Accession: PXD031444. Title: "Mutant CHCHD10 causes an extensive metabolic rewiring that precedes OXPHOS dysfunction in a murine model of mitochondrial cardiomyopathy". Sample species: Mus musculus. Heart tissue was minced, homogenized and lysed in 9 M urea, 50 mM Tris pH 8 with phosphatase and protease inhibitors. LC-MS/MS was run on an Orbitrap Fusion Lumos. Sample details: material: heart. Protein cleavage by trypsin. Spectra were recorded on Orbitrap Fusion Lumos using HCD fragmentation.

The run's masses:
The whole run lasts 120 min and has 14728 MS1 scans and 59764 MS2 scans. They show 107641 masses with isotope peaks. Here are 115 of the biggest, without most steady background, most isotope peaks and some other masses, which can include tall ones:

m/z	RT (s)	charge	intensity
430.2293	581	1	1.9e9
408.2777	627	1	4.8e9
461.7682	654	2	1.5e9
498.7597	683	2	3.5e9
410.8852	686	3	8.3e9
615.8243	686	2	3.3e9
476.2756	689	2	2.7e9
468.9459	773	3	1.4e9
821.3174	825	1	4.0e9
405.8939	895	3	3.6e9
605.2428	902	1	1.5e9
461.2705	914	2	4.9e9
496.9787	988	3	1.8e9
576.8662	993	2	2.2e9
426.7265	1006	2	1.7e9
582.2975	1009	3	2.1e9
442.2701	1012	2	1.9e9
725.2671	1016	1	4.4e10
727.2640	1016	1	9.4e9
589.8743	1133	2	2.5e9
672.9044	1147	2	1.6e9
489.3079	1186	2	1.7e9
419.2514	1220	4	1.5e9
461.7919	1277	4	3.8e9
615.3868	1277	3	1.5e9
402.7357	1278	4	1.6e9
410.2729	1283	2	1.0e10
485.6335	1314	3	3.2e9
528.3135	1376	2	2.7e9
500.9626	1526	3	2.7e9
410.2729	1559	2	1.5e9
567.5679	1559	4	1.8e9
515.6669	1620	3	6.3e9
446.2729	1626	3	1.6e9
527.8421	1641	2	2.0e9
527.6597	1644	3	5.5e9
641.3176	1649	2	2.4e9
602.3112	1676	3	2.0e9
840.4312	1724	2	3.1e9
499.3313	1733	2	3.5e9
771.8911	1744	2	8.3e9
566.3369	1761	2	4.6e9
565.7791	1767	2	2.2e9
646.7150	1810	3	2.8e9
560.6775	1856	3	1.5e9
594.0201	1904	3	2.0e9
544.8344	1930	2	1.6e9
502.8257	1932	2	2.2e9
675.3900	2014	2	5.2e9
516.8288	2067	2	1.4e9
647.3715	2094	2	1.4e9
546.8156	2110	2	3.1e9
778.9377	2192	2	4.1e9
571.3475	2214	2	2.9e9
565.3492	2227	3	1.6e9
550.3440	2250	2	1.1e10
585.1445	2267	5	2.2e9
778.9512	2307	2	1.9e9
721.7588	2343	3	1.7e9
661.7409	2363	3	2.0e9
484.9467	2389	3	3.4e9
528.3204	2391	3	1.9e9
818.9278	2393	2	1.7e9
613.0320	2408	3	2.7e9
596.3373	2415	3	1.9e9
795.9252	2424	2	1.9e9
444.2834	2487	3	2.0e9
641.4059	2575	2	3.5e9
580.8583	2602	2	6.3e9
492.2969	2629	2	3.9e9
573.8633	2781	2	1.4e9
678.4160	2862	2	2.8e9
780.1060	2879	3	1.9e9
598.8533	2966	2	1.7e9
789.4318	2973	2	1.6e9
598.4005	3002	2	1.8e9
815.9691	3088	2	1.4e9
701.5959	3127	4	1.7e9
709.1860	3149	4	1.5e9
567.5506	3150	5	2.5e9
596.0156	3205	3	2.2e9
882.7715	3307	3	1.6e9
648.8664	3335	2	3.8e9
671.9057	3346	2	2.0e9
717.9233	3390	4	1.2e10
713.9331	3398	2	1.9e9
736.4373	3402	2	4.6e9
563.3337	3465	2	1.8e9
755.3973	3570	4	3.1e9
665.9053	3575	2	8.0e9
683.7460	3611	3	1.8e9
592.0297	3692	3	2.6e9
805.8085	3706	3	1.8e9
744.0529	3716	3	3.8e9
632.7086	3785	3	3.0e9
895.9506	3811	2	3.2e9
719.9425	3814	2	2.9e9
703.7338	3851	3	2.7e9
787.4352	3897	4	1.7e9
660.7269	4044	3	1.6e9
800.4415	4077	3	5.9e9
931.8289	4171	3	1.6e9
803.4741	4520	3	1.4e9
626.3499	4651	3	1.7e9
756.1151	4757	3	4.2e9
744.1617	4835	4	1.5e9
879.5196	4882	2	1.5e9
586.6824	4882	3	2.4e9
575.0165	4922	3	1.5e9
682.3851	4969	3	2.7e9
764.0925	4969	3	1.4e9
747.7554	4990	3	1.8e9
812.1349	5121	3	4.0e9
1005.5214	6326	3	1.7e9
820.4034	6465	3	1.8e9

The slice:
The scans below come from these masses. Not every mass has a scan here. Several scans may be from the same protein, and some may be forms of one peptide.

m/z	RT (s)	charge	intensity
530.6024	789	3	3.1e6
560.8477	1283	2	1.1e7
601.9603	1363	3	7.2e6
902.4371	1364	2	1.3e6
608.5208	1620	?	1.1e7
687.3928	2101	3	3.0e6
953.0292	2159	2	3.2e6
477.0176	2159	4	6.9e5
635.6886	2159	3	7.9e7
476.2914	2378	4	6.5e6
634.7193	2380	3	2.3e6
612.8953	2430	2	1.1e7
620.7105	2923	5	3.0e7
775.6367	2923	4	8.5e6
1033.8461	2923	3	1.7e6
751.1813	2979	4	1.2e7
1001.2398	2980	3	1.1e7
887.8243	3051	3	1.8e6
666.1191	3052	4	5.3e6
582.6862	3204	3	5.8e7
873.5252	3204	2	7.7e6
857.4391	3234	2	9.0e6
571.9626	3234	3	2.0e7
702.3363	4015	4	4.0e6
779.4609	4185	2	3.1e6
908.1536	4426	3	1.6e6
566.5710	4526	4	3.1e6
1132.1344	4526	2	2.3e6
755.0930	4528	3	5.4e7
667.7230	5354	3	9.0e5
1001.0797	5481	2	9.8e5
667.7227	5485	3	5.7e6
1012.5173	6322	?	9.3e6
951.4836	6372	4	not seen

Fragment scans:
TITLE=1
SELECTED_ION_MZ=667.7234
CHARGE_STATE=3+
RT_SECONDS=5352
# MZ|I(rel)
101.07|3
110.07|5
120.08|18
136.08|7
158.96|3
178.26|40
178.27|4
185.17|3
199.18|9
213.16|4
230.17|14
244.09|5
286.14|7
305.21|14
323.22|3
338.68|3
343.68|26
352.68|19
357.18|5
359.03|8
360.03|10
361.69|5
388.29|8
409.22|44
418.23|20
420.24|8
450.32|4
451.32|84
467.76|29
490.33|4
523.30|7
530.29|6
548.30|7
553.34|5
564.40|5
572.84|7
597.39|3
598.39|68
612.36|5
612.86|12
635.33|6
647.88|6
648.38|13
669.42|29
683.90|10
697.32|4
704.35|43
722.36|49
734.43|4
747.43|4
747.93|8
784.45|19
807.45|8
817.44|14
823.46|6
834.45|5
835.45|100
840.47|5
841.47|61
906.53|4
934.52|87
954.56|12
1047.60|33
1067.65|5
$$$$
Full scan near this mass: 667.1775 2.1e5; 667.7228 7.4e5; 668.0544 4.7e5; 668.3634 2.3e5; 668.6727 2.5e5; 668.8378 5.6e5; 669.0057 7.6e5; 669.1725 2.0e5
Candidate sequences:
* (tmtpro)-N(deam)QSSLVLIGDAFK(tmtpro): very strong
Source protein: Myomesin 2 (Myom2, Q14BI5)
Annotated peaks: 101.07 is imm(Q), 120.08 is imm(F), 185.17 is internal-LV-CO, 213.16 is internal-LV, 244.09 is internal-GDA, 286.14 is internal-IGD, 305.21 is tag ion, 357.18 is internal-IGDA, 420.24 is b1, 451.32 is y1, 530.29 is b2-H2O, 548.30 is b2, 598.39 is y2, 635.33 is b3, 669.42 is y3, 704.35 is b4-H2O, 722.36 is b4, 784.45 is y4, 807.45 is a5, 817.44 is b5-H2O, 823.46 is y5-H2O, 835.45 is b5, 841.47 is y5, 906.53 is a6, 934.52 is b6, 954.56 is y6, 1047.60 is b7

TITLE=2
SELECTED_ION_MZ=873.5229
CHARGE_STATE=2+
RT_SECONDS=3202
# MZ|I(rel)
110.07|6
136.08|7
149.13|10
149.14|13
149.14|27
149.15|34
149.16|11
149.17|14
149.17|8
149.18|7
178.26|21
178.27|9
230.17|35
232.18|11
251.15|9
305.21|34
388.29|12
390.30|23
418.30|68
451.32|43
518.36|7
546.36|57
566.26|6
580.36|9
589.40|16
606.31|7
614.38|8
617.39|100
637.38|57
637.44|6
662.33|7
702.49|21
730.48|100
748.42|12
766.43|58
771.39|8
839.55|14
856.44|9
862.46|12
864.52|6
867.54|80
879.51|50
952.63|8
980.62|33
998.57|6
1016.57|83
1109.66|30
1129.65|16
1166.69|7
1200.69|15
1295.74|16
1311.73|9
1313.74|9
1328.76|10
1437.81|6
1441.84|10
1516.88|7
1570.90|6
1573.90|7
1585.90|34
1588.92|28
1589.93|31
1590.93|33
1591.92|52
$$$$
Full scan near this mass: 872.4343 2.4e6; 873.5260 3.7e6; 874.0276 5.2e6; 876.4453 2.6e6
Candidate sequences:
* (tmtpro)-LQAIHLEGEK(tmtpro): very strong
Source protein: Myomesin 2 (Myom2, Q14BI5)
Annotated peaks: 110.07 is imm(H), 251.15 is internal-IH, 305.21 is tag ion, 390.30 is a1, 418.30 is b1, 451.32 is y1, 518.36 is a2, 546.36 is b2, 580.36 is y2, 589.40 is a3, 617.39 is b3, 637.38 is y3, 702.49 is a4, 730.48 is b4, 748.42 is y4-H2O, 766.43 is y4, 839.55 is a5, 864.52 is p-H2O²⁺, 867.54 is b5, 879.51 is y5, 952.63 is a6, 980.62 is b6, 998.57 is y6-H2O, 1016.57 is y6, 1109.66 is b7, 1129.65 is y7, 1166.69 is b8, 1200.69 is y8, 1295.74 is b9, 1311.73 is y9-NH3, 1328.76 is y9

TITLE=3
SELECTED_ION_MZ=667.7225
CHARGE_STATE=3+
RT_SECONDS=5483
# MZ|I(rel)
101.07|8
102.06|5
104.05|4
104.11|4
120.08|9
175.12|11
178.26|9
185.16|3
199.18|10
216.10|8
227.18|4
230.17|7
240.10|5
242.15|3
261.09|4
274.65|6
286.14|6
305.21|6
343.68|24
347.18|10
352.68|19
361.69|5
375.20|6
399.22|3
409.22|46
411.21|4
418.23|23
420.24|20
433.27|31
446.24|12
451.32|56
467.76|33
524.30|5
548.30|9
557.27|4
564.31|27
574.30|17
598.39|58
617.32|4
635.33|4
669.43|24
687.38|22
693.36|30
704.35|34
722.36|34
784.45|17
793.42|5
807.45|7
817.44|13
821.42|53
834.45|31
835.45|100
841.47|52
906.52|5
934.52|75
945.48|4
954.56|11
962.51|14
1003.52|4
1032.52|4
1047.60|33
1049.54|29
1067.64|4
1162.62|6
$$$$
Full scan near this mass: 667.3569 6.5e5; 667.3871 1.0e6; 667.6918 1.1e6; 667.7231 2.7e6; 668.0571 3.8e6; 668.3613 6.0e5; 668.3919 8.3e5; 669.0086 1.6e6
The same precursor as scan 1, but 2 min later. Recurring here: that scan's b6, b7, y1, y2, y3, y4, y5 and y6.
Candidate sequences:
* (tmtpro)-N(deam)QSSLVLIGDAFK(tmtpro): very strong
Source protein: Myomesin 2 (Myom2, Q14BI5)
Annotated peaks: 101.07 is imm(Q), 120.08 is imm(F), 199.18 is internal-LI-CO, 216.10 is internal-QS, 227.18 is internal-LI, 286.14 is internal-IGD, 305.21 is tag ion, 399.22 is internal-LIGD, 420.24 is b1, 451.32 is y1, 548.30 is b2, 598.39 is y2, 617.32 is b3-H2O, 635.33 is b3, 669.43 is y3, 704.35 is b4-H2O, 722.36 is b4, 784.45 is y4, 807.45 is a5, 817.44 is b5-H2O, 835.45 is b5, 841.47 is y5, 906.52 is a6, 934.52 is b6, 954.56 is y6, 1047.60 is b7, 1067.64 is y7

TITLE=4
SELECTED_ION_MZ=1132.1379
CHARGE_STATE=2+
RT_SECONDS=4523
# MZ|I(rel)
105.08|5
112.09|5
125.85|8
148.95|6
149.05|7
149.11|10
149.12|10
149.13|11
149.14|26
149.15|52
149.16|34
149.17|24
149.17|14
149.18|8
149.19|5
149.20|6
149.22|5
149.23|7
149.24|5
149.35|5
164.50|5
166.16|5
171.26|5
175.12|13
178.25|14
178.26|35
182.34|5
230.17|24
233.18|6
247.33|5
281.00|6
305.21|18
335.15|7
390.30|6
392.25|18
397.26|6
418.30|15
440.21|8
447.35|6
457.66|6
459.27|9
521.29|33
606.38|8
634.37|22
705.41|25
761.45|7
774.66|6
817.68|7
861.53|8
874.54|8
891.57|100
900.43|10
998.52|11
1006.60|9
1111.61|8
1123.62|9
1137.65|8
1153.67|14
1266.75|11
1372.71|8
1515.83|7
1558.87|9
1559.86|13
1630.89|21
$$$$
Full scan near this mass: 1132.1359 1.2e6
Candidate sequences:
* (tmtpro)-SELAYEIFDK(tmtpro)GQVR: very strong
Source protein: Myomesin 2 (Myom2, Q14BI5)
Annotated peaks: 112.09 is imm(R-NH3), 175.12 is y1, 305.21 is tag ion, 392.25 is b1, 459.27 is y4, 521.29 is b2, 606.38 is a3, 634.37 is b3, 705.41 is b4, 874.54 is y5-NH3, 891.57 is y5, 1006.60 is y6, 1123.62 is p-NH3²⁺, 1153.67 is y7, 1266.75 is y8, 1372.71 is b9

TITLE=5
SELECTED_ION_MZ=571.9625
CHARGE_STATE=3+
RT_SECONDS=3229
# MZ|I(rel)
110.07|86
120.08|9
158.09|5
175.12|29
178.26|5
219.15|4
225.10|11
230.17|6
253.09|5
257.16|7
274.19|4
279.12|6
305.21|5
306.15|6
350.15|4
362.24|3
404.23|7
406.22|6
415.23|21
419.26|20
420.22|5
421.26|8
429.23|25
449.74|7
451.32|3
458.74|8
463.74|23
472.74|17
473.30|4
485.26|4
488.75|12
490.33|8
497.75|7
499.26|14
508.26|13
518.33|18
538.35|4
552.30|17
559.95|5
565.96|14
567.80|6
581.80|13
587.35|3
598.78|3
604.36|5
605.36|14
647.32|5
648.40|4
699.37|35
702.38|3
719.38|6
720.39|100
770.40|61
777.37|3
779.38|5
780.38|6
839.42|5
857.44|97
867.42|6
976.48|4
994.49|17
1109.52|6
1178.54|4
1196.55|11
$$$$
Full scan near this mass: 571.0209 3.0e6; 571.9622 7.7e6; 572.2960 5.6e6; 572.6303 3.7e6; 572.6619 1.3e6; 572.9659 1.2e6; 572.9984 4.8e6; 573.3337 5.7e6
Candidate sequences:
* (tmtpro)-GGVSDHSAFMFVR: very strong
Source protein: Myomesin 2 (Myom2, Q14BI5)
Annotated peaks: 110.07 is imm(H), 120.08 is imm(F), 158.09 is y1-NH3, 175.12 is y1, 225.10 is internal-HS, 253.09 is internal-DH, 257.16 is y2-NH3, 274.19 is y2, 279.12 is internal-FM, 305.21 is tag ion, 306.15 is internal-SAF, 350.15 is internal-AFM, 362.24 is b1, 404.23 is y3-NH3, 419.26 is b2, 420.22 is b6-H2O²⁺, 421.26 is y3, 429.23 is b6²⁺, 463.74 is b7-H2O²⁺, 472.74 is b7²⁺, 488.75 is y8-H2O²⁺, 490.33 is a3, 497.75 is y8²⁺, 499.26 is b8-H2O²⁺, 508.26 is b8²⁺, 518.33 is b3, 552.30 is y4, 565.96 is p-H2O³⁺, 581.80 is b9²⁺, 587.35 is b4-H2O, 598.78 is y10²⁺, 605.36 is b4, 647.32 is b10²⁺, 699.37 is y5, 702.38 is b5-H2O, 720.39 is b5, 770.40 is y6, 857.44 is p²⁺, 976.48 is y8-H2O, 994.49 is y8, 1109.52 is y9, 1178.54 is y10-H2O, 1196.55 is y10

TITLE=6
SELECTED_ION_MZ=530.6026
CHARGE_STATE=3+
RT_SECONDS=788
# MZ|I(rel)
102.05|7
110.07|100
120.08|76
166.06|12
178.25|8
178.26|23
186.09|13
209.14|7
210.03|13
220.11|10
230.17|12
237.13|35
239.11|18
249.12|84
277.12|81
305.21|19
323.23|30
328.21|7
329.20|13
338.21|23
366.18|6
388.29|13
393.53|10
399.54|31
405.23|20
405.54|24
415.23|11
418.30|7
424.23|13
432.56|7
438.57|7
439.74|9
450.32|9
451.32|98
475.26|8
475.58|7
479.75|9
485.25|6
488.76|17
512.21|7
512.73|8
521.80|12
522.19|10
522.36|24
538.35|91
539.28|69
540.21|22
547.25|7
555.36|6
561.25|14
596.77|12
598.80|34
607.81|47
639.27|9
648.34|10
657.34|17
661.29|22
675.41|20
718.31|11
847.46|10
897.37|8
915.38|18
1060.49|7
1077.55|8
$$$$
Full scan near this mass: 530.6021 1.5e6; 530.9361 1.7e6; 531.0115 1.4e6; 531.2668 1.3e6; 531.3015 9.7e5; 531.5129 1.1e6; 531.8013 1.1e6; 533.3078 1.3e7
Candidate sequences:
* FEVHTEGDHSK(tmtpro): very strong
Source protein: Myomesin 2 (Myom2, Q14BI5)
Annotated peaks: 102.05 is imm(E), 110.07 is imm(H), 120.08 is imm(F), 209.14 is internal-VH-CO, 237.13 is internal-VH, 239.11 is internal-HT, 249.12 is a2, 277.12 is b2, 305.21 is tag ion, 329.20 is y3-H2O²⁺, 338.21 is y3²⁺, 366.18 is internal-EVH, 405.54 is y8³⁺, 415.23 is y5-H2O²⁺, 424.23 is y5²⁺, 438.57 is y9³⁺, 451.32 is y1, 479.75 is y6-H2O²⁺, 488.76 is y6²⁺, 538.35 is y2, 539.28 is y7²⁺, 598.80 is y8-H2O²⁺, 607.81 is y8²⁺, 648.34 is y9-H2O²⁺, 657.34 is y9²⁺, 675.41 is y3, 847.46 is y5, 897.37 is b8-H2O, 915.38 is b8, 1077.55 is y7

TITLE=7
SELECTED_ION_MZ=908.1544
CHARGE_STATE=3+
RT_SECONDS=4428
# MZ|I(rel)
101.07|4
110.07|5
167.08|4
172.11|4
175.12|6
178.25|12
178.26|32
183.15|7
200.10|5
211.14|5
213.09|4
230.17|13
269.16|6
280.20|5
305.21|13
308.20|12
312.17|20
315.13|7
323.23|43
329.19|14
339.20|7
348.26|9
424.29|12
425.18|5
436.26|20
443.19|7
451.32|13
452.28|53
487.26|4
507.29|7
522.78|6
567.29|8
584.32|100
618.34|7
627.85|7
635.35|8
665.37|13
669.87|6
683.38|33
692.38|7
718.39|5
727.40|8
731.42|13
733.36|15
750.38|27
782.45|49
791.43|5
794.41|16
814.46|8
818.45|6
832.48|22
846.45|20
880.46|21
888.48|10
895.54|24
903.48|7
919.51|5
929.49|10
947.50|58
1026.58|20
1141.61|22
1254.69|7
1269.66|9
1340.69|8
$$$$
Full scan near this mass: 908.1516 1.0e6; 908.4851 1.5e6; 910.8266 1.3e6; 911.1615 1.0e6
Candidate sequences:
* (tmtpro)-DPSEITPPIQAQDMIVVPSAPGR: very strong
Source protein: Myomesin 2 (Myom2, Q14BI5)
Annotated peaks: 101.07 is imm(Q), 172.11 is internal-QA-CO, 175.12 is y1, 183.15 is internal-PI-CO, 200.10 is internal-QA, 211.14 is internal-PI, 305.21 is tag ion, 308.20 is internal-PPI, 312.17 is y3-NH3, 315.13 is internal-AQD, 329.19 is y3, 339.20 is internal-PIQ, 436.26 is internal-PPIQ, 443.19 is internal-QAQD, 487.26 is y5, 507.29 is internal-PPIQA, 567.29 is y6-NH3, 584.32 is y6, 635.35 is internal-PPIQAQ, 683.38 is y7, 733.36 is b4, 782.45 is y8, 791.43 is y15²⁺, 846.45 is b5, 888.48 is y17²⁺, 895.54 is y9, 919.51 is a6, 929.49 is b6-H2O, 947.50 is b6, 1026.58 is y10, 1141.61 is b8, 1254.69 is b9, 1269.66 is y12, 1340.69 is y13

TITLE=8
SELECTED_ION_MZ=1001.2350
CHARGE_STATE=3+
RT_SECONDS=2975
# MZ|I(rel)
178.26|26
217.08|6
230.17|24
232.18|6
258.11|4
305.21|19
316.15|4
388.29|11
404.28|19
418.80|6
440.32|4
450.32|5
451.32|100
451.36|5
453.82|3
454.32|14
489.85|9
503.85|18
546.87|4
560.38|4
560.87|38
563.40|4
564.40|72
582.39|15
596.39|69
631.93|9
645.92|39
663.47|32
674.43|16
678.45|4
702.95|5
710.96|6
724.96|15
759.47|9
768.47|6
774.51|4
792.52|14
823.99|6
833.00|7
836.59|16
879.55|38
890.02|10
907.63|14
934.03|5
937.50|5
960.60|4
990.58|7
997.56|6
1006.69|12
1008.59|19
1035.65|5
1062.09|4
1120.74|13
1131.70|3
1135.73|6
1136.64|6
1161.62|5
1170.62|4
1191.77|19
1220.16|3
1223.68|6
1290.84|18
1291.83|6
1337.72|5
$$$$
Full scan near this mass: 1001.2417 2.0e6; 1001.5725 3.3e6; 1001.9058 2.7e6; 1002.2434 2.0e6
Candidate sequences:
* (tmtpro)-VK(tmtpro)AVNAVGTSENSQESEVIK(tmtpro): very strong
Source protein: Myomesin 2 (Myom2, Q14BI5)
Annotated peaks: 217.08 is internal-SE, 258.11 is internal-QE, 305.21 is tag ion, 316.15 is internal-SEV, 404.28 is b1, 418.80 is b2²⁺, 451.32 is y1, 454.32 is b3²⁺, 503.85 is b4²⁺, 560.87 is b5²⁺, 564.40 is y2, 596.39 is b6²⁺, 645.92 is b7²⁺, 663.47 is y3, 674.43 is b8²⁺, 724.96 is b9²⁺, 759.47 is b10-H2O²⁺, 768.47 is b10²⁺, 774.51 is y4-H2O, 792.52 is y4, 823.99 is b11-H2O²⁺, 833.00 is b11²⁺, 836.59 is b2, 879.55 is y5, 890.02 is b12²⁺, 907.63 is b3, 990.58 is y6-H2O, 997.56 is b14²⁺, 1006.69 is b4, 1008.59 is y6, 1062.09 is b15²⁺, 1120.74 is b5, 1136.64 is y7, 1161.62 is b17-NH3²⁺, 1191.77 is b6, 1223.68 is y8, 1290.84 is b7, 1337.72 is y9

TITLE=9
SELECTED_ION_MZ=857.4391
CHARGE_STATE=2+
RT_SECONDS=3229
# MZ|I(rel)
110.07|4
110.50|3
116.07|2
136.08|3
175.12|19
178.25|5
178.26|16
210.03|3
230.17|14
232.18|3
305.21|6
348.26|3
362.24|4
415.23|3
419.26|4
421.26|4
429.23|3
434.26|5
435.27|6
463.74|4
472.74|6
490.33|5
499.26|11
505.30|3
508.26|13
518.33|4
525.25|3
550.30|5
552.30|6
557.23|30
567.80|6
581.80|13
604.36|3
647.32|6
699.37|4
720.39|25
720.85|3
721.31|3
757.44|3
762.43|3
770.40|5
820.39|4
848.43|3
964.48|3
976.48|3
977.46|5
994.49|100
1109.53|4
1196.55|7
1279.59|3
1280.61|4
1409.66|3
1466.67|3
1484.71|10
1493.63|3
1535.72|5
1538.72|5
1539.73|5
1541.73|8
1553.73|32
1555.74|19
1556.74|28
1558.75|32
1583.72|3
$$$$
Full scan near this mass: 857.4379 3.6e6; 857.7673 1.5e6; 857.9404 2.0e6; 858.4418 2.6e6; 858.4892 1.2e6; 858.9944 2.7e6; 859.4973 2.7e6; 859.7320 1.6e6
Same neutral mass as scan 5, at another charge and at about the same time. Shared peaks include that scan's y1, y3, y4, y5, y6, y8, y9 and y10.
Candidate sequences:
* (tmtpro)-GGVSDHSAFMFVR: very strong
Source protein: Myomesin 2 (Myom2, Q14BI5)
Annotated peaks: 110.07 is imm(H), 175.12 is y1, 305.21 is tag ion, 362.24 is b1, 419.26 is b2, 421.26 is y3, 429.23 is b6²⁺, 463.74 is b7-H2O²⁺, 472.74 is b7²⁺, 490.33 is a3, 499.26 is b8-H2O²⁺, 508.26 is b8²⁺, 518.33 is b3, 525.25 is internal-FMFV, 552.30 is y4, 581.80 is b9²⁺, 647.32 is b10²⁺, 699.37 is y5, 720.39 is b5, 720.85 is b11²⁺, 770.40 is y6, 848.43 is p-H2O²⁺, 976.48 is y8-H2O, 977.46 is y8-NH3, 994.49 is y8, 1109.53 is y9, 1196.55 is y10

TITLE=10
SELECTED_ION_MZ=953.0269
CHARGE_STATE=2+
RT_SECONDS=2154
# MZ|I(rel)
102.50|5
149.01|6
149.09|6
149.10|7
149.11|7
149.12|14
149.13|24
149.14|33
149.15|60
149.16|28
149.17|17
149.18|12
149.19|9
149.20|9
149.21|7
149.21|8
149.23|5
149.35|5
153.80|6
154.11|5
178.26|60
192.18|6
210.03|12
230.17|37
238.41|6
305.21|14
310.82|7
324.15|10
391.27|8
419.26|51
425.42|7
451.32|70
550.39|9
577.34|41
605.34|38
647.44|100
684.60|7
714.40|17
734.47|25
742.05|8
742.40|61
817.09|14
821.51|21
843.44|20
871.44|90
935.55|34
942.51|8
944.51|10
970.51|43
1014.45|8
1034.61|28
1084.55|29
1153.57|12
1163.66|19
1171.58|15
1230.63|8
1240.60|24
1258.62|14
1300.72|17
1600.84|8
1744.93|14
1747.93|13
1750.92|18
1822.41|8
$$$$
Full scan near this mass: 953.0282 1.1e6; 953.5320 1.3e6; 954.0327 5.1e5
Candidate sequences:
* (tmtpro)-NWHEVNSSPVK(tmtpro): very strong
Source protein: Myomesin 2 (Myom2, Q14BI5)
Annotated peaks: 305.21 is tag ion, 324.15 is internal-WH, 391.27 is a1, 419.26 is b1, 451.32 is y1, 550.39 is y2, 577.34 is a2, 605.34 is b2, 647.44 is y3, 714.40 is a3, 734.47 is y4, 742.40 is b3, 821.51 is y5, 843.44 is a4, 871.44 is b4, 935.55 is y6, 942.51 is a5, 944.51 is p-NH3²⁺, 970.51 is b5, 1034.61 is y7, 1084.55 is b6, 1153.57 is b7-H2O, 1163.66 is y8, 1171.58 is b7, 1230.63 is a8, 1240.60 is b8-H2O, 1258.62 is b8, 1300.72 is y9

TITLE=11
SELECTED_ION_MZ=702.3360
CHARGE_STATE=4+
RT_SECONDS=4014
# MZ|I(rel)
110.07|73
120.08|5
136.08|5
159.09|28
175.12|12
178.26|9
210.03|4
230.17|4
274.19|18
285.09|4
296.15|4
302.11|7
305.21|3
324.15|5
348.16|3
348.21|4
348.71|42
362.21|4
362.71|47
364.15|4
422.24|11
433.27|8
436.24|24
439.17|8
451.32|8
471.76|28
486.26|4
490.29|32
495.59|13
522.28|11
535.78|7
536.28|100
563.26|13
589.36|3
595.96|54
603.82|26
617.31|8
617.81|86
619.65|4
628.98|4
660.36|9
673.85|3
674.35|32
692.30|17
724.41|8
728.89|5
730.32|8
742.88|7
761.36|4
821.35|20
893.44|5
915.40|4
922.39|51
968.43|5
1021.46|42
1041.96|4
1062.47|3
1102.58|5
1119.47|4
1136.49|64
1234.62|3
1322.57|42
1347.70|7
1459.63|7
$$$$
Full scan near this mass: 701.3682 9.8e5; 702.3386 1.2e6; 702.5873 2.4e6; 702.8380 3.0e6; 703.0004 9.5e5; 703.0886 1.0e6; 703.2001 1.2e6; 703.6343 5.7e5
Candidate sequences:
* (tmtpro)-QGPHFAEYLHWDVTEEC(cam)EVR: very strong
Source protein: Myomesin 2 (Myom2, Q14BI5)
Annotated peaks: 110.07 is imm(H), 120.08 is imm(F), 136.08 is imm(Y), 159.09 is imm(W), 175.12 is y1, 274.19 is y2, 296.15 is internal-HW-CO, 302.11 is internal-WD, 305.21 is tag ion, 324.15 is internal-HW, 348.16 is internal-FAE, 362.71 is b4²⁺, 364.15 is internal-AEY, 433.27 is b1, 436.24 is b5²⁺, 439.17 is internal-HWD, 471.76 is b6²⁺, 490.29 is b2, 495.59 is b10³⁺, 536.28 is b7²⁺, 563.26 is y4, 595.96 is b12³⁺, 617.81 is b8²⁺, 628.98 is b13³⁺, 674.35 is b9²⁺, 692.30 is y5, 724.41 is b4, 730.32 is y11²⁺, 742.88 is b10²⁺, 821.35 is y6, 893.44 is b12²⁺, 922.39 is y7, 968.43 is y15²⁺, 1021.46 is y8, 1041.96 is y16²⁺, 1119.47 is y9-NH3, 1136.49 is y9, 1234.62 is b8, 1322.57 is y10, 1347.70 is b9, 1459.63 is y11

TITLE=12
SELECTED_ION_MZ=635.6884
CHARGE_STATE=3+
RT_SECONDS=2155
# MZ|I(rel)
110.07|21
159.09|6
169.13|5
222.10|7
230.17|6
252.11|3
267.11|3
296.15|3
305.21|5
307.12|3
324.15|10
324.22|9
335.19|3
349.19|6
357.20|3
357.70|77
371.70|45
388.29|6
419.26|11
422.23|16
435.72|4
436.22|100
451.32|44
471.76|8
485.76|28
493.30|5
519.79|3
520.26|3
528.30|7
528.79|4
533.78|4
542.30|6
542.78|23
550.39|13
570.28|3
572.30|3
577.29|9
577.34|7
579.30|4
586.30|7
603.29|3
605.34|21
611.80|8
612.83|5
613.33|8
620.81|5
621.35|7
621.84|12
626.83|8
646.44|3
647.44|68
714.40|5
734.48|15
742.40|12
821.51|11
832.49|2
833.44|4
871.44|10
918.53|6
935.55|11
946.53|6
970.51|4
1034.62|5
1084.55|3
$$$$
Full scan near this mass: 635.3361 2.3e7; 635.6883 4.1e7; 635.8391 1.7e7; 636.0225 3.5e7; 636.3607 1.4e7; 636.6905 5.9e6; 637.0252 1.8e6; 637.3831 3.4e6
The same neutral mass as scan 10, in a different charge state and at about the same time. Recurring here: that scan's b6, y1, y2, y3, y4, y5, y6 and y7.
Candidate sequences:
* (tmtpro)-NWHEVNSSPVK(tmtpro): very strong
Source protein: Myomesin 2 (Myom2, Q14BI5)
Annotated peaks: 110.07 is imm(H), 159.09 is imm(W), 267.11 is internal-HE, 296.15 is internal-WH-CO, 305.21 is tag ion, 324.15 is internal-WH, 324.22 is y3²⁺, 371.70 is b3²⁺, 419.26 is b1, 436.22 is b4²⁺, 451.32 is y1, 485.76 is b5²⁺, 542.78 is b6²⁺, 550.39 is y2, 577.29 is b7-H2O²⁺, 577.34 is a2, 586.30 is b7²⁺, 605.34 is b2, 620.81 is b8-H2O²⁺, 647.44 is y3, 714.40 is a3, 734.48 is y4, 742.40 is b3, 821.51 is y5, 871.44 is b4, 918.53 is y6-NH3, 935.55 is y6, 970.51 is b5, 1034.62 is y7, 1084.55 is b6

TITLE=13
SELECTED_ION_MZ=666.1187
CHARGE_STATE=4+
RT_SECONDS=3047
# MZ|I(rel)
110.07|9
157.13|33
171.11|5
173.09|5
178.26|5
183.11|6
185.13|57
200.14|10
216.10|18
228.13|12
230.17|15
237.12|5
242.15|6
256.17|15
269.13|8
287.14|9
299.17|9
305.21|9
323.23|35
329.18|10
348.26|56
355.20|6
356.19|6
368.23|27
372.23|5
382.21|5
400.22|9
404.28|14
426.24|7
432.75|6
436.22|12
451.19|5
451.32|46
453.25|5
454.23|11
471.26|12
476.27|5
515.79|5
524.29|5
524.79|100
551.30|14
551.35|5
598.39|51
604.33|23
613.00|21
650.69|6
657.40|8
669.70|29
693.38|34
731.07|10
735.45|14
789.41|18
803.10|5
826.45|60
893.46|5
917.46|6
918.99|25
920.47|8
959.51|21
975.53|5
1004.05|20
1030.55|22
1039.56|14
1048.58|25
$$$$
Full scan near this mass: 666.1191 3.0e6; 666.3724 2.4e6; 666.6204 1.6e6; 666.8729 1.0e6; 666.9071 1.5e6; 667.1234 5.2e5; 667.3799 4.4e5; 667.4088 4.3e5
Candidate sequences:
* (tmtpro)-IAATNLAGIGQPSDPSEHFK(tmtpro): strong
Source protein: Myomesin 2 (Myom2, Q14BI5)
Annotated peaks: 110.07 is imm(H), 228.13 is internal-GIG, 242.15 is internal-LAG, 269.13 is internal-ATN-H2O, 287.14 is internal-ATN, 299.17 is internal-NLA, 305.21 is tag ion, 329.18 is internal-TNL, 356.19 is internal-NLAG, 368.23 is y3²⁺, 400.22 is internal-ATNL, 432.75 is y4²⁺, 451.19 is internal-PSEH, 451.32 is y1, 476.27 is y5²⁺, 515.79 is y6-H2O²⁺, 524.79 is y6²⁺, 598.39 is y2, 735.45 is y3, 1048.58 is y6

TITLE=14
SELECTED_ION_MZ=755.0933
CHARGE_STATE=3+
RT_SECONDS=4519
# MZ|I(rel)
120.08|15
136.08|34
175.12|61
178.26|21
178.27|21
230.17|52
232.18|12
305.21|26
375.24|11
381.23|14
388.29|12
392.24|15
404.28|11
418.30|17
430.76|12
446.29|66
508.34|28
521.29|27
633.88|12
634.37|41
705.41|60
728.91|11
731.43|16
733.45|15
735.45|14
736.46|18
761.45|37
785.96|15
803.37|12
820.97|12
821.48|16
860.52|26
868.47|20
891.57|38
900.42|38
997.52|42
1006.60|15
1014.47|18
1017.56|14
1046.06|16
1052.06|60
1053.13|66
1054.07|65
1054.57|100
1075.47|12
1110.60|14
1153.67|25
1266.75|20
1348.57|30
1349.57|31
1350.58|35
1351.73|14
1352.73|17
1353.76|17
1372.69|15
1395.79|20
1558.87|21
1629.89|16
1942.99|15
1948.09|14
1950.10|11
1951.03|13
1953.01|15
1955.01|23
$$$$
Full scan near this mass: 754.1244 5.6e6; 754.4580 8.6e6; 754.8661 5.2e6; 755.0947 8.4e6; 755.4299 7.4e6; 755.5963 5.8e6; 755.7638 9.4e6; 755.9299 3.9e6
The same neutral mass as scan 4, at another charge and at about the same time. The peaks in common include scan 4's b3, b4, b9, y1, y5, y6, y7 and y8.
Candidate sequences:
* (tmtpro)-SELAYEIFDK(tmtpro)GQVR: very strong
Source protein: Myomesin 2 (Myom2, Q14BI5)
Annotated peaks: 120.08 is imm(F), 136.08 is imm(Y), 175.12 is y1, 305.21 is tag ion, 392.24 is b1, 446.29 is y5²⁺, 521.29 is b2, 633.88 is y8²⁺, 634.37 is b3, 705.41 is b4, 868.47 is b5, 891.57 is y5, 997.52 is b6, 1006.60 is y6, 1110.60 is b7, 1153.67 is y7, 1266.75 is y8, 1372.69 is b9, 1395.79 is y9, 1558.87 is y10, 1629.89 is y11

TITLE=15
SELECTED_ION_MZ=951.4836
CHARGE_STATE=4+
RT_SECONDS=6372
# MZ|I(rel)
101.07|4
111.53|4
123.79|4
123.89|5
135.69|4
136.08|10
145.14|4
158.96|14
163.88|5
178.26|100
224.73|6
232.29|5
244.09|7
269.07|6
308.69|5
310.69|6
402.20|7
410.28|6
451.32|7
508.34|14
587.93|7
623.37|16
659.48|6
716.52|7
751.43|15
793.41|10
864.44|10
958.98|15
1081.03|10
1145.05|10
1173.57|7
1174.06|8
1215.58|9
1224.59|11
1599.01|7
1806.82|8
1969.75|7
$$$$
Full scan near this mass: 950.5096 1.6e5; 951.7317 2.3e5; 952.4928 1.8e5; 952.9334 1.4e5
Candidate sequences:
* (tmtpro)-STGMIEMVMDRFTIENEGTYTVQIQDGK(tmtpro) via the M+1 peak: strong
Source protein: Myomesin 2 (Myom2, Q14BI5)
Annotated peaks: 101.07 is imm(Q), 136.08 is imm(Y), 451.32 is y1, 508.34 is y2, 623.37 is y3, 751.43 is y4, 958.98 is b14²⁺, 1145.05 is b17²⁺, 1173.57 is b18²⁺, 1215.58 is b19-NH3²⁺

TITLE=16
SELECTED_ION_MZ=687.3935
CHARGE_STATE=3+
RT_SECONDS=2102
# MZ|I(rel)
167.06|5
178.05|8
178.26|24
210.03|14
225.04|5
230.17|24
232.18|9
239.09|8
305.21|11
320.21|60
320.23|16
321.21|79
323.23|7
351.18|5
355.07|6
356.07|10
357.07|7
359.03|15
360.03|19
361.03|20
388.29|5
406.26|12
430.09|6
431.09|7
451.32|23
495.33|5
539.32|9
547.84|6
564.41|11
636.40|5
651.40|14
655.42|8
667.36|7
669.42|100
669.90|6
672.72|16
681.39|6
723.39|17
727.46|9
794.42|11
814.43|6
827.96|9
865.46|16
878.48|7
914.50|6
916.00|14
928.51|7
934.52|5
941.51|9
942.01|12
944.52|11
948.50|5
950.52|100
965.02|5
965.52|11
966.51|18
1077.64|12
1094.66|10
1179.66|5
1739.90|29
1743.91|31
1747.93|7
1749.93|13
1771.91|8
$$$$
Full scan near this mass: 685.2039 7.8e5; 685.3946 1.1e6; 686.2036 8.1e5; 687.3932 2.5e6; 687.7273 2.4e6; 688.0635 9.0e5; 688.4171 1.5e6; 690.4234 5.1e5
Candidate sequences:
* (tmtpro)-TTSEAATPNRYLK(tmtpro): very strong
Source protein: Myomesin 2 (Myom2, Q14BI5)
Annotated peaks: 305.21 is tag ion, 406.26 is b1, 451.32 is y1, 539.32 is y6-NH3²⁺, 547.84 is y6²⁺, 564.41 is y2, 667.36 is b10²⁺, 681.39 is p-H2O³⁺, 723.39 is b4, 727.46 is y3, 794.42 is b5, 827.96 is y12²⁺, 865.46 is b6, 948.50 is b7-H2O, 966.51 is b7, 1077.64 is y6-NH3, 1094.66 is y6

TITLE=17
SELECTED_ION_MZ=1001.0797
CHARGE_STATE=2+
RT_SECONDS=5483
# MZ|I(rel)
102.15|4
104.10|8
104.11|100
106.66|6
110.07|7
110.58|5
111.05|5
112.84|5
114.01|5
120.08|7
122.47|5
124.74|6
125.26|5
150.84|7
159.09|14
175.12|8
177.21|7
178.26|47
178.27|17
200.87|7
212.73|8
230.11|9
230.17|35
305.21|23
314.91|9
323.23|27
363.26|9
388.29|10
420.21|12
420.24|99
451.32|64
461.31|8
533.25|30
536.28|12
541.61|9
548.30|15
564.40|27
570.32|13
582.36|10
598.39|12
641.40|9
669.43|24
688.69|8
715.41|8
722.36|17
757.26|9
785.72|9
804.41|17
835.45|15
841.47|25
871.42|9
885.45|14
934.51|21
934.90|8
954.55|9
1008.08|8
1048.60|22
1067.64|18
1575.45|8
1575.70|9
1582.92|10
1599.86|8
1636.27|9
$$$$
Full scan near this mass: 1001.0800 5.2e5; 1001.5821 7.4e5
Same neutral mass as scan 3, in a different charge state and at about the same time. Recurring here: that scan's b5, b6, y1, y2, y3, y5, y6 and y7.
Candidate sequences:
* (tmtpro)-N(deam)QSSLVLIGDAFK(tmtpro): very strong
Source protein: Myomesin 2 (Myom2, Q14BI5)
Annotated peaks: 120.08 is imm(F), 305.21 is tag ion, 420.24 is b1, 451.32 is y1, 548.30 is b2, 598.39 is y2, 669.43 is y3, 722.36 is b4, 835.45 is b5, 841.47 is y5, 934.51 is b6, 954.55 is y6, 1067.64 is y7

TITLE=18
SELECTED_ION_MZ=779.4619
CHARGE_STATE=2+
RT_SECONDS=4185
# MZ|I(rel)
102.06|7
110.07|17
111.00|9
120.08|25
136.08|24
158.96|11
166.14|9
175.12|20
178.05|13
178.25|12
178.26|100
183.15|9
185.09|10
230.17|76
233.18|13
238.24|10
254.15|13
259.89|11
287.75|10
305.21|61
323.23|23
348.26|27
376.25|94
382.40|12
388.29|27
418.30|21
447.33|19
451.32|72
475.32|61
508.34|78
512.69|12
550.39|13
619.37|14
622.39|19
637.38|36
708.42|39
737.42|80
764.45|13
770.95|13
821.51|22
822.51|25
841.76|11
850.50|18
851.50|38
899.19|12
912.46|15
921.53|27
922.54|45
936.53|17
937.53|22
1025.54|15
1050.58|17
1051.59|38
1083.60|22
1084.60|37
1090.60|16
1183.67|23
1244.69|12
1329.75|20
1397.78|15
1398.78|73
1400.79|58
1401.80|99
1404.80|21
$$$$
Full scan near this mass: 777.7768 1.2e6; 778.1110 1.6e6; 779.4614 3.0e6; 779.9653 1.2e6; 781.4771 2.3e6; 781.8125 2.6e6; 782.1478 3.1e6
Candidate sequences:
* (tmtpro)-AVFDLAEGK(tmtpro): very strong
Source protein: Myomesin 2 (Myom2, Q14BI5)
Annotated peaks: 102.06 is imm(E), 120.08 is imm(F), 305.21 is tag ion, 348.26 is a1, 376.25 is b1, 447.33 is a2, 451.32 is y1, 475.32 is b2, 508.34 is y2, 619.37 is y3-H2O, 622.39 is b3, 637.38 is y3, 708.42 is y4, 737.42 is b4, 770.95 is p-NH3²⁺, 821.51 is y5, 850.50 is b5, 921.53 is b6, 936.53 is y6, 1050.58 is b7, 1083.60 is y7

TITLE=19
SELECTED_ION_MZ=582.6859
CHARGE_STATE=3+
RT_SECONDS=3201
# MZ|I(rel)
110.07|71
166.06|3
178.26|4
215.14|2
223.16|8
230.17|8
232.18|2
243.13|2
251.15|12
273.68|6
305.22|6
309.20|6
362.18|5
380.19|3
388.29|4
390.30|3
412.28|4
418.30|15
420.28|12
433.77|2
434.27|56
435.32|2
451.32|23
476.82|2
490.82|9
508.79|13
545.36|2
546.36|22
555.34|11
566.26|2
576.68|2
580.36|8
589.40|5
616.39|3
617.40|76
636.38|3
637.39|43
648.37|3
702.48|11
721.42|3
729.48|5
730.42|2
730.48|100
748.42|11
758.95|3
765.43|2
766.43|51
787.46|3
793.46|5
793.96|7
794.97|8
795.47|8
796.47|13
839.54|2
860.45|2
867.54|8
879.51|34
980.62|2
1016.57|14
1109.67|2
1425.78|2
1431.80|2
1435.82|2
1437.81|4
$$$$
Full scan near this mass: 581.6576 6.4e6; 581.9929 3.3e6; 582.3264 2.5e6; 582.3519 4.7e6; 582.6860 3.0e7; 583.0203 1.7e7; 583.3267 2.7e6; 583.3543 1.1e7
Same neutral mass as scan 2, at another charge and at about the same time. The peaks in common include that scan's b6, b7, y1, y2, y3, y4, y5 and y6.
Candidate sequences:
* (tmtpro)-LQAIHLEGEK(tmtpro): very strong
Source protein: Myomesin 2 (Myom2, Q14BI5)
Annotated peaks: 110.07 is imm(H), 215.14 is internal-LE-CO, 223.16 is internal-IH-CO, 243.13 is internal-LE, 251.15 is internal-IH, 305.22 is tag ion, 362.18 is internal-HLE-H2O, 380.19 is internal-HLE, 390.30 is a1, 418.30 is b1, 434.27 is b5²⁺, 451.32 is y1, 490.82 is b6²⁺, 508.79 is y6²⁺, 546.36 is b2, 555.34 is b7²⁺, 576.68 is p-H2O³⁺, 580.36 is y2, 589.40 is a3, 617.40 is b3, 637.39 is y3, 648.37 is b9²⁺, 702.48 is a4, 730.48 is b4, 748.42 is y4-H2O, 766.43 is y4, 839.54 is a5, 867.54 is b5, 879.51 is y5, 980.62 is b6, 1016.57 is y6, 1109.67 is b7

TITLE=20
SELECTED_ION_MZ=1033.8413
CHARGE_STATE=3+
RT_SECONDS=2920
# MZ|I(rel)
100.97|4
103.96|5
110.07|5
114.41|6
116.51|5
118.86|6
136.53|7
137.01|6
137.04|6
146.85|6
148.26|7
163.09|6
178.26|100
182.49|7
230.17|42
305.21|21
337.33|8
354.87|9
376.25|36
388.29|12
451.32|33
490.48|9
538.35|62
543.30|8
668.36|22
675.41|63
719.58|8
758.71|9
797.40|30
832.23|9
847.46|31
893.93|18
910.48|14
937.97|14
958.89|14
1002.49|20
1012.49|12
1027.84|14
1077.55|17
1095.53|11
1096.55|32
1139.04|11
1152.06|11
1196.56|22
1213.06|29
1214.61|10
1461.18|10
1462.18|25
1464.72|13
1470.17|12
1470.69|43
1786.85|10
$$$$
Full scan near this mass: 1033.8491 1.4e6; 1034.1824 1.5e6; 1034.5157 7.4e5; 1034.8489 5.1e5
Compared with scan 6, the neutral mass is about 1509.72 Da heavier. Recurring here: scan 6's y1, y2, y3, y5 and y7. Moved by the same mass: that scan's b2 to 1786.85 (b12 here).
Candidate sequences:
* (tmtpro)-AYEEIADEERFEVHTEGDHSK(tmtpro): very strong
Source protein: Myomesin 2 (Myom2, Q14BI5)
Annotated peaks: 110.07 is imm(H), 305.21 is tag ion, 376.25 is b1, 451.32 is y1, 538.35 is y2, 668.36 is b3, 675.41 is y3, 797.40 is b4, 847.46 is y5, 893.93 is b12²⁺, 910.48 is b5, 937.97 is y13²⁺, 1002.49 is y14²⁺, 1027.84 is p-H2O³⁺, 1077.55 is y7, 1095.53 is y16²⁺, 1096.55 is b7, 1152.06 is y17²⁺, 1213.06 is b18²⁺, 1214.61 is y8, 1786.85 is b12

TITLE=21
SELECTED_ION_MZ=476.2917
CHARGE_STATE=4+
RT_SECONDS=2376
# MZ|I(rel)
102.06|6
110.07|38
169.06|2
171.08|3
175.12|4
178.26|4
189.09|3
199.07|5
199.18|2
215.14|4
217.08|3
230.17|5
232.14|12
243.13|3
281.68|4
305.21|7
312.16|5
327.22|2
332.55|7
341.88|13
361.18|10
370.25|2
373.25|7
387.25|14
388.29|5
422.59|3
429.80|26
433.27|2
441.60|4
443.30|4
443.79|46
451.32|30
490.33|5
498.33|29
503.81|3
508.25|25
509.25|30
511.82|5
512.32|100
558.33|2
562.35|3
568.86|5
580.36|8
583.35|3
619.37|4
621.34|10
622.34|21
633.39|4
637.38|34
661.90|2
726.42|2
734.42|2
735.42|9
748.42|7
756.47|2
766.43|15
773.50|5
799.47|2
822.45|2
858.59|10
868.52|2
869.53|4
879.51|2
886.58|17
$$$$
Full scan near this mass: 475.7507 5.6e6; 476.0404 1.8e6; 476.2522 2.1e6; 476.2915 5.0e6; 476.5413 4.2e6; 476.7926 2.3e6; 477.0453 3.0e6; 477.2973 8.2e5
Compared with scan 19, the neutral mass is about 156.10 Da heavier. Shared peaks include that scan's y1, y2, y3, y4 and y5. Shifted by that mass, divided by the ion's charge: scan 19's b3 to 773.50 (b4 here), b4 to 886.58 (b5 here), b5²⁺ to 512.32 (b6²⁺ here), b6²⁺ to 568.86 (b7²⁺ here), b7²⁺ to 633.39 (b8²⁺ here).
Candidate sequences:
* (tmtpro)-RLQAIHLEGEK(tmtpro): very strong
Source protein: Myomesin 2 (Myom2, Q14BI5)
Annotated peaks: 102.06 is imm(E), 110.07 is imm(H), 215.14 is internal-LE-CO, 243.13 is internal-LE, 281.68 is y2-H2O²⁺, 305.21 is tag ion, 341.88 is b6³⁺, 387.25 is b4²⁺, 422.59 is b8³⁺, 441.60 is b9³⁺, 443.79 is b5²⁺, 451.32 is y1, 503.81 is b6-NH3²⁺, 512.32 is b6²⁺, 562.35 is y2-H2O, 568.86 is b7²⁺, 580.36 is y2, 619.37 is y3-H2O, 633.39 is b8²⁺, 637.38 is y3, 661.90 is b9²⁺, 726.42 is b10²⁺, 748.42 is y4-H2O, 756.47 is b4-NH3, 766.43 is y4, 773.50 is b4, 858.59 is a5, 879.51 is y5, 886.58 is b5

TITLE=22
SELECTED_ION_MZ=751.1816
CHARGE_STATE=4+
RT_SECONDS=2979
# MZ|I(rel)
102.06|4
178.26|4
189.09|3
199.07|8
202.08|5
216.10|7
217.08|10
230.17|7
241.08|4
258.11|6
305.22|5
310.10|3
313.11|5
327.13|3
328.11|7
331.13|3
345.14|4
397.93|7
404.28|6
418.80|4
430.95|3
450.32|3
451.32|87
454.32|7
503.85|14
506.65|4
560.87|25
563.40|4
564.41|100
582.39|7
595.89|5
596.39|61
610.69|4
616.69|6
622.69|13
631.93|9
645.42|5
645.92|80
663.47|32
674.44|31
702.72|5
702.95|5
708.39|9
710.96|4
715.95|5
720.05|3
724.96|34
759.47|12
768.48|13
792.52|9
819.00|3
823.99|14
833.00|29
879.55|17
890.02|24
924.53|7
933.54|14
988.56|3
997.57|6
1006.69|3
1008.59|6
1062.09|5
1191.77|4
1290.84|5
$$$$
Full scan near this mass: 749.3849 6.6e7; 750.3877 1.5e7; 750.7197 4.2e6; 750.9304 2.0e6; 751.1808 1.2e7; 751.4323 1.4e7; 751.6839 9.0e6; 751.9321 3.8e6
The same neutral mass as scan 8, at another charge and at about the same time. Recurring here: that scan's b14²⁺, b15²⁺, y1, y2, y3, y4, y5 and y6.
Candidate sequences:
* (tmtpro)-VK(tmtpro)AVNAVGTSENSQESEVIK(tmtpro): very strong
Source protein: Myomesin 2 (Myom2, Q14BI5)
Annotated peaks: 102.06 is imm(E), 189.09 is internal-TS, 199.07 is internal-SE-H2O, 202.08 is internal-NS, 216.10 is internal-SQ, 217.08 is internal-SE, 258.11 is internal-QE, 305.22 is tag ion, 313.11 is internal-SEN-H2O, 327.13 is internal-SQE-H2O, 331.13 is internal-SEN, 345.14 is internal-SQE, 404.28 is b1, 418.80 is b2²⁺, 451.32 is y1, 454.32 is b3²⁺, 503.85 is b4²⁺, 560.87 is b5²⁺, 564.41 is y2, 596.39 is b6²⁺, 645.92 is b7²⁺, 663.47 is y3, 674.44 is b8²⁺, 715.95 is b9-H2O²⁺, 724.96 is b9²⁺, 759.47 is b10-H2O²⁺, 768.48 is b10²⁺, 792.52 is y4, 823.99 is b11-H2O²⁺, 833.00 is b11²⁺, 879.55 is y5, 890.02 is b12²⁺, 924.53 is b13-H2O²⁺, 933.54 is b13²⁺, 988.56 is b14-H2O²⁺, 997.57 is b14²⁺, 1006.69 is b4, 1008.59 is y6, 1062.09 is b15²⁺, 1191.77 is b6, 1290.84 is b7

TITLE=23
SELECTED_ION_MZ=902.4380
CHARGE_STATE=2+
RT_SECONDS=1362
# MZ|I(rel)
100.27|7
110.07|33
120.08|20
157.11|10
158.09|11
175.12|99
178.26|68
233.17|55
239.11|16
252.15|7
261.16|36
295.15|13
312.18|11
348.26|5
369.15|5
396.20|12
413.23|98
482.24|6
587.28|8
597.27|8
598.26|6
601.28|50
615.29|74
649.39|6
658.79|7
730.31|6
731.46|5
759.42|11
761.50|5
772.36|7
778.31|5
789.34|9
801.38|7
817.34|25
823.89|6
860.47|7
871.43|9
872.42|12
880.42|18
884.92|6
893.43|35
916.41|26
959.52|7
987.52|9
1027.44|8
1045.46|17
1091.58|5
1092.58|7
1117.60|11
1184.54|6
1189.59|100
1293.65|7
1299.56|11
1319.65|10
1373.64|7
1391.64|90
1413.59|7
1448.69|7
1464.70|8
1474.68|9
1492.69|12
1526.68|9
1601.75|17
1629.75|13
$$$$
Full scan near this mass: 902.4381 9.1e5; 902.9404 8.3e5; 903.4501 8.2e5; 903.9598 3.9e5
Candidate sequences:
* FIINDREVSDSDTHR: very strong
Source protein: Myomesin 2 (Myom2, Q14BI5)
Annotated peaks: 110.07 is imm(H), 120.08 is imm(F), 157.11 is y1-H2O, 158.09 is y1-NH3, 175.12 is y1, 233.17 is a2, 239.11 is internal-TH, 261.16 is b2, 295.15 is y2-NH3, 312.18 is y2, 396.20 is y3-NH3, 413.23 is y3, 597.27 is y5-H2O, 598.26 is y5-NH3, 601.28 is y10²⁺, 615.29 is y5, 730.31 is y6, 759.42 is b6, 772.36 is y13²⁺, 817.34 is y7, 871.43 is b7-NH3, 893.43 is p-H2O²⁺, 916.41 is y8, 987.52 is b8, 1027.44 is y9-H2O, 1045.46 is y9, 1184.54 is y10-NH3, 1189.59 is b10, 1299.56 is y11-NH3, 1373.64 is b12-H2O, 1391.64 is b12, 1464.70 is a13, 1474.68 is b13-H2O, 1492.69 is b13, 1526.68 is y13-NH3, 1601.75 is a14, 1629.75 is b14

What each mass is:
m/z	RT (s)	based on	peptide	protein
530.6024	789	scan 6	FEVHTEGDHSK(tmtpro)	Myom2
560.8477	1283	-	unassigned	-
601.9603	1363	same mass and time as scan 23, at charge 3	FIINDREVSDSDTHR	Myom2
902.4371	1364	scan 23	FIINDREVSDSDTHR	Myom2
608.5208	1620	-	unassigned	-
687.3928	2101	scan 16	(tmtpro)-TTSEAATPNRYLK(tmtpro)	Myom2
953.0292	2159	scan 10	(tmtpro)-NWHEVNSSPVK(tmtpro)	Myom2
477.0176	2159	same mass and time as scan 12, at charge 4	(tmtpro)-NWHEVNSSPVK(tmtpro)	Myom2
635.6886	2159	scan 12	(tmtpro)-NWHEVNSSPVK(tmtpro)	Myom2
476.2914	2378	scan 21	(tmtpro)-RLQAIHLEGEK(tmtpro)	Myom2
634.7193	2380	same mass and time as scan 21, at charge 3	(tmtpro)-RLQAIHLEGEK(tmtpro)	Myom2
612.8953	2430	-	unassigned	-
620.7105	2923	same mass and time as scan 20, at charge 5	(tmtpro)-AYEEIADEERFEVHTEGDHSK(tmtpro)	Myom2
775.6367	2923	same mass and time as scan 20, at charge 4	(tmtpro)-AYEEIADEERFEVHTEGDHSK(tmtpro)	Myom2
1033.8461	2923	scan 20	(tmtpro)-AYEEIADEERFEVHTEGDHSK(tmtpro)	Myom2
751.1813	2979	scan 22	(tmtpro)-VK(tmtpro)AVNAVGTSENSQESEVIK(tmtpro)	Myom2
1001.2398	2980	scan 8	(tmtpro)-VK(tmtpro)AVNAVGTSENSQESEVIK(tmtpro)	Myom2
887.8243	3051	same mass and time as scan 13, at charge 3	(tmtpro)-IAATNLAGIGQPSDPSEHFK(tmtpro)	Myom2
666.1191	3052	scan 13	(tmtpro)-IAATNLAGIGQPSDPSEHFK(tmtpro)	Myom2
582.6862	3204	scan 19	(tmtpro)-LQAIHLEGEK(tmtpro)	Myom2
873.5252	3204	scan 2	(tmtpro)-LQAIHLEGEK(tmtpro)	Myom2
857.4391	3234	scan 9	(tmtpro)-GGVSDHSAFMFVR	Myom2
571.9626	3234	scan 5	(tmtpro)-GGVSDHSAFMFVR	Myom2
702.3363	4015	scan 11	(tmtpro)-QGPHFAEYLHWDVTEEC(cam)EVR	Myom2
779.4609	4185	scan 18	(tmtpro)-AVFDLAEGK(tmtpro)	Myom2
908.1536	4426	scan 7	(tmtpro)-DPSEITPPIQAQDMIVVPSAPGR	Myom2
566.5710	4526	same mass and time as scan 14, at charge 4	(tmtpro)-SELAYEIFDK(tmtpro)GQVR	Myom2
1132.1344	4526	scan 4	(tmtpro)-SELAYEIFDK(tmtpro)GQVR	Myom2
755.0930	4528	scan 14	(tmtpro)-SELAYEIFDK(tmtpro)GQVR	Myom2
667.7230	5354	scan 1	(tmtpro)-N(deam)QSSLVLIGDAFK(tmtpro)	Myom2
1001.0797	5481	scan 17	(tmtpro)-N(deam)QSSLVLIGDAFK(tmtpro)	Myom2
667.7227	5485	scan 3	(tmtpro)-N(deam)QSSLVLIGDAFK(tmtpro)	Myom2
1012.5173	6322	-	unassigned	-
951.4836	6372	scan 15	(tmtpro)-STGMIEMVMDRFTIENEGTYTVQIQDGK(tmtpro) via the M+1 peak	Myom2

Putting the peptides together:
- Scans 1, 2, 3, 4, 5, 6, 7, 8, 9, 10, 11, 12, 13, 14, 15, 16, 17, 18, 19, 20, 21, 22 and 23: 16 peptides of Myomesin 2 (Myom2, Q14BI5). These scans cover residues 361-373, 485-495, 571-579, 595-617, 684-703, 756-766, 785-804, 861-873, 946-966, 1020-1033, 1049-1063, 1069-1096, 1099-1111 and 1128-1147 of its 1463 residues.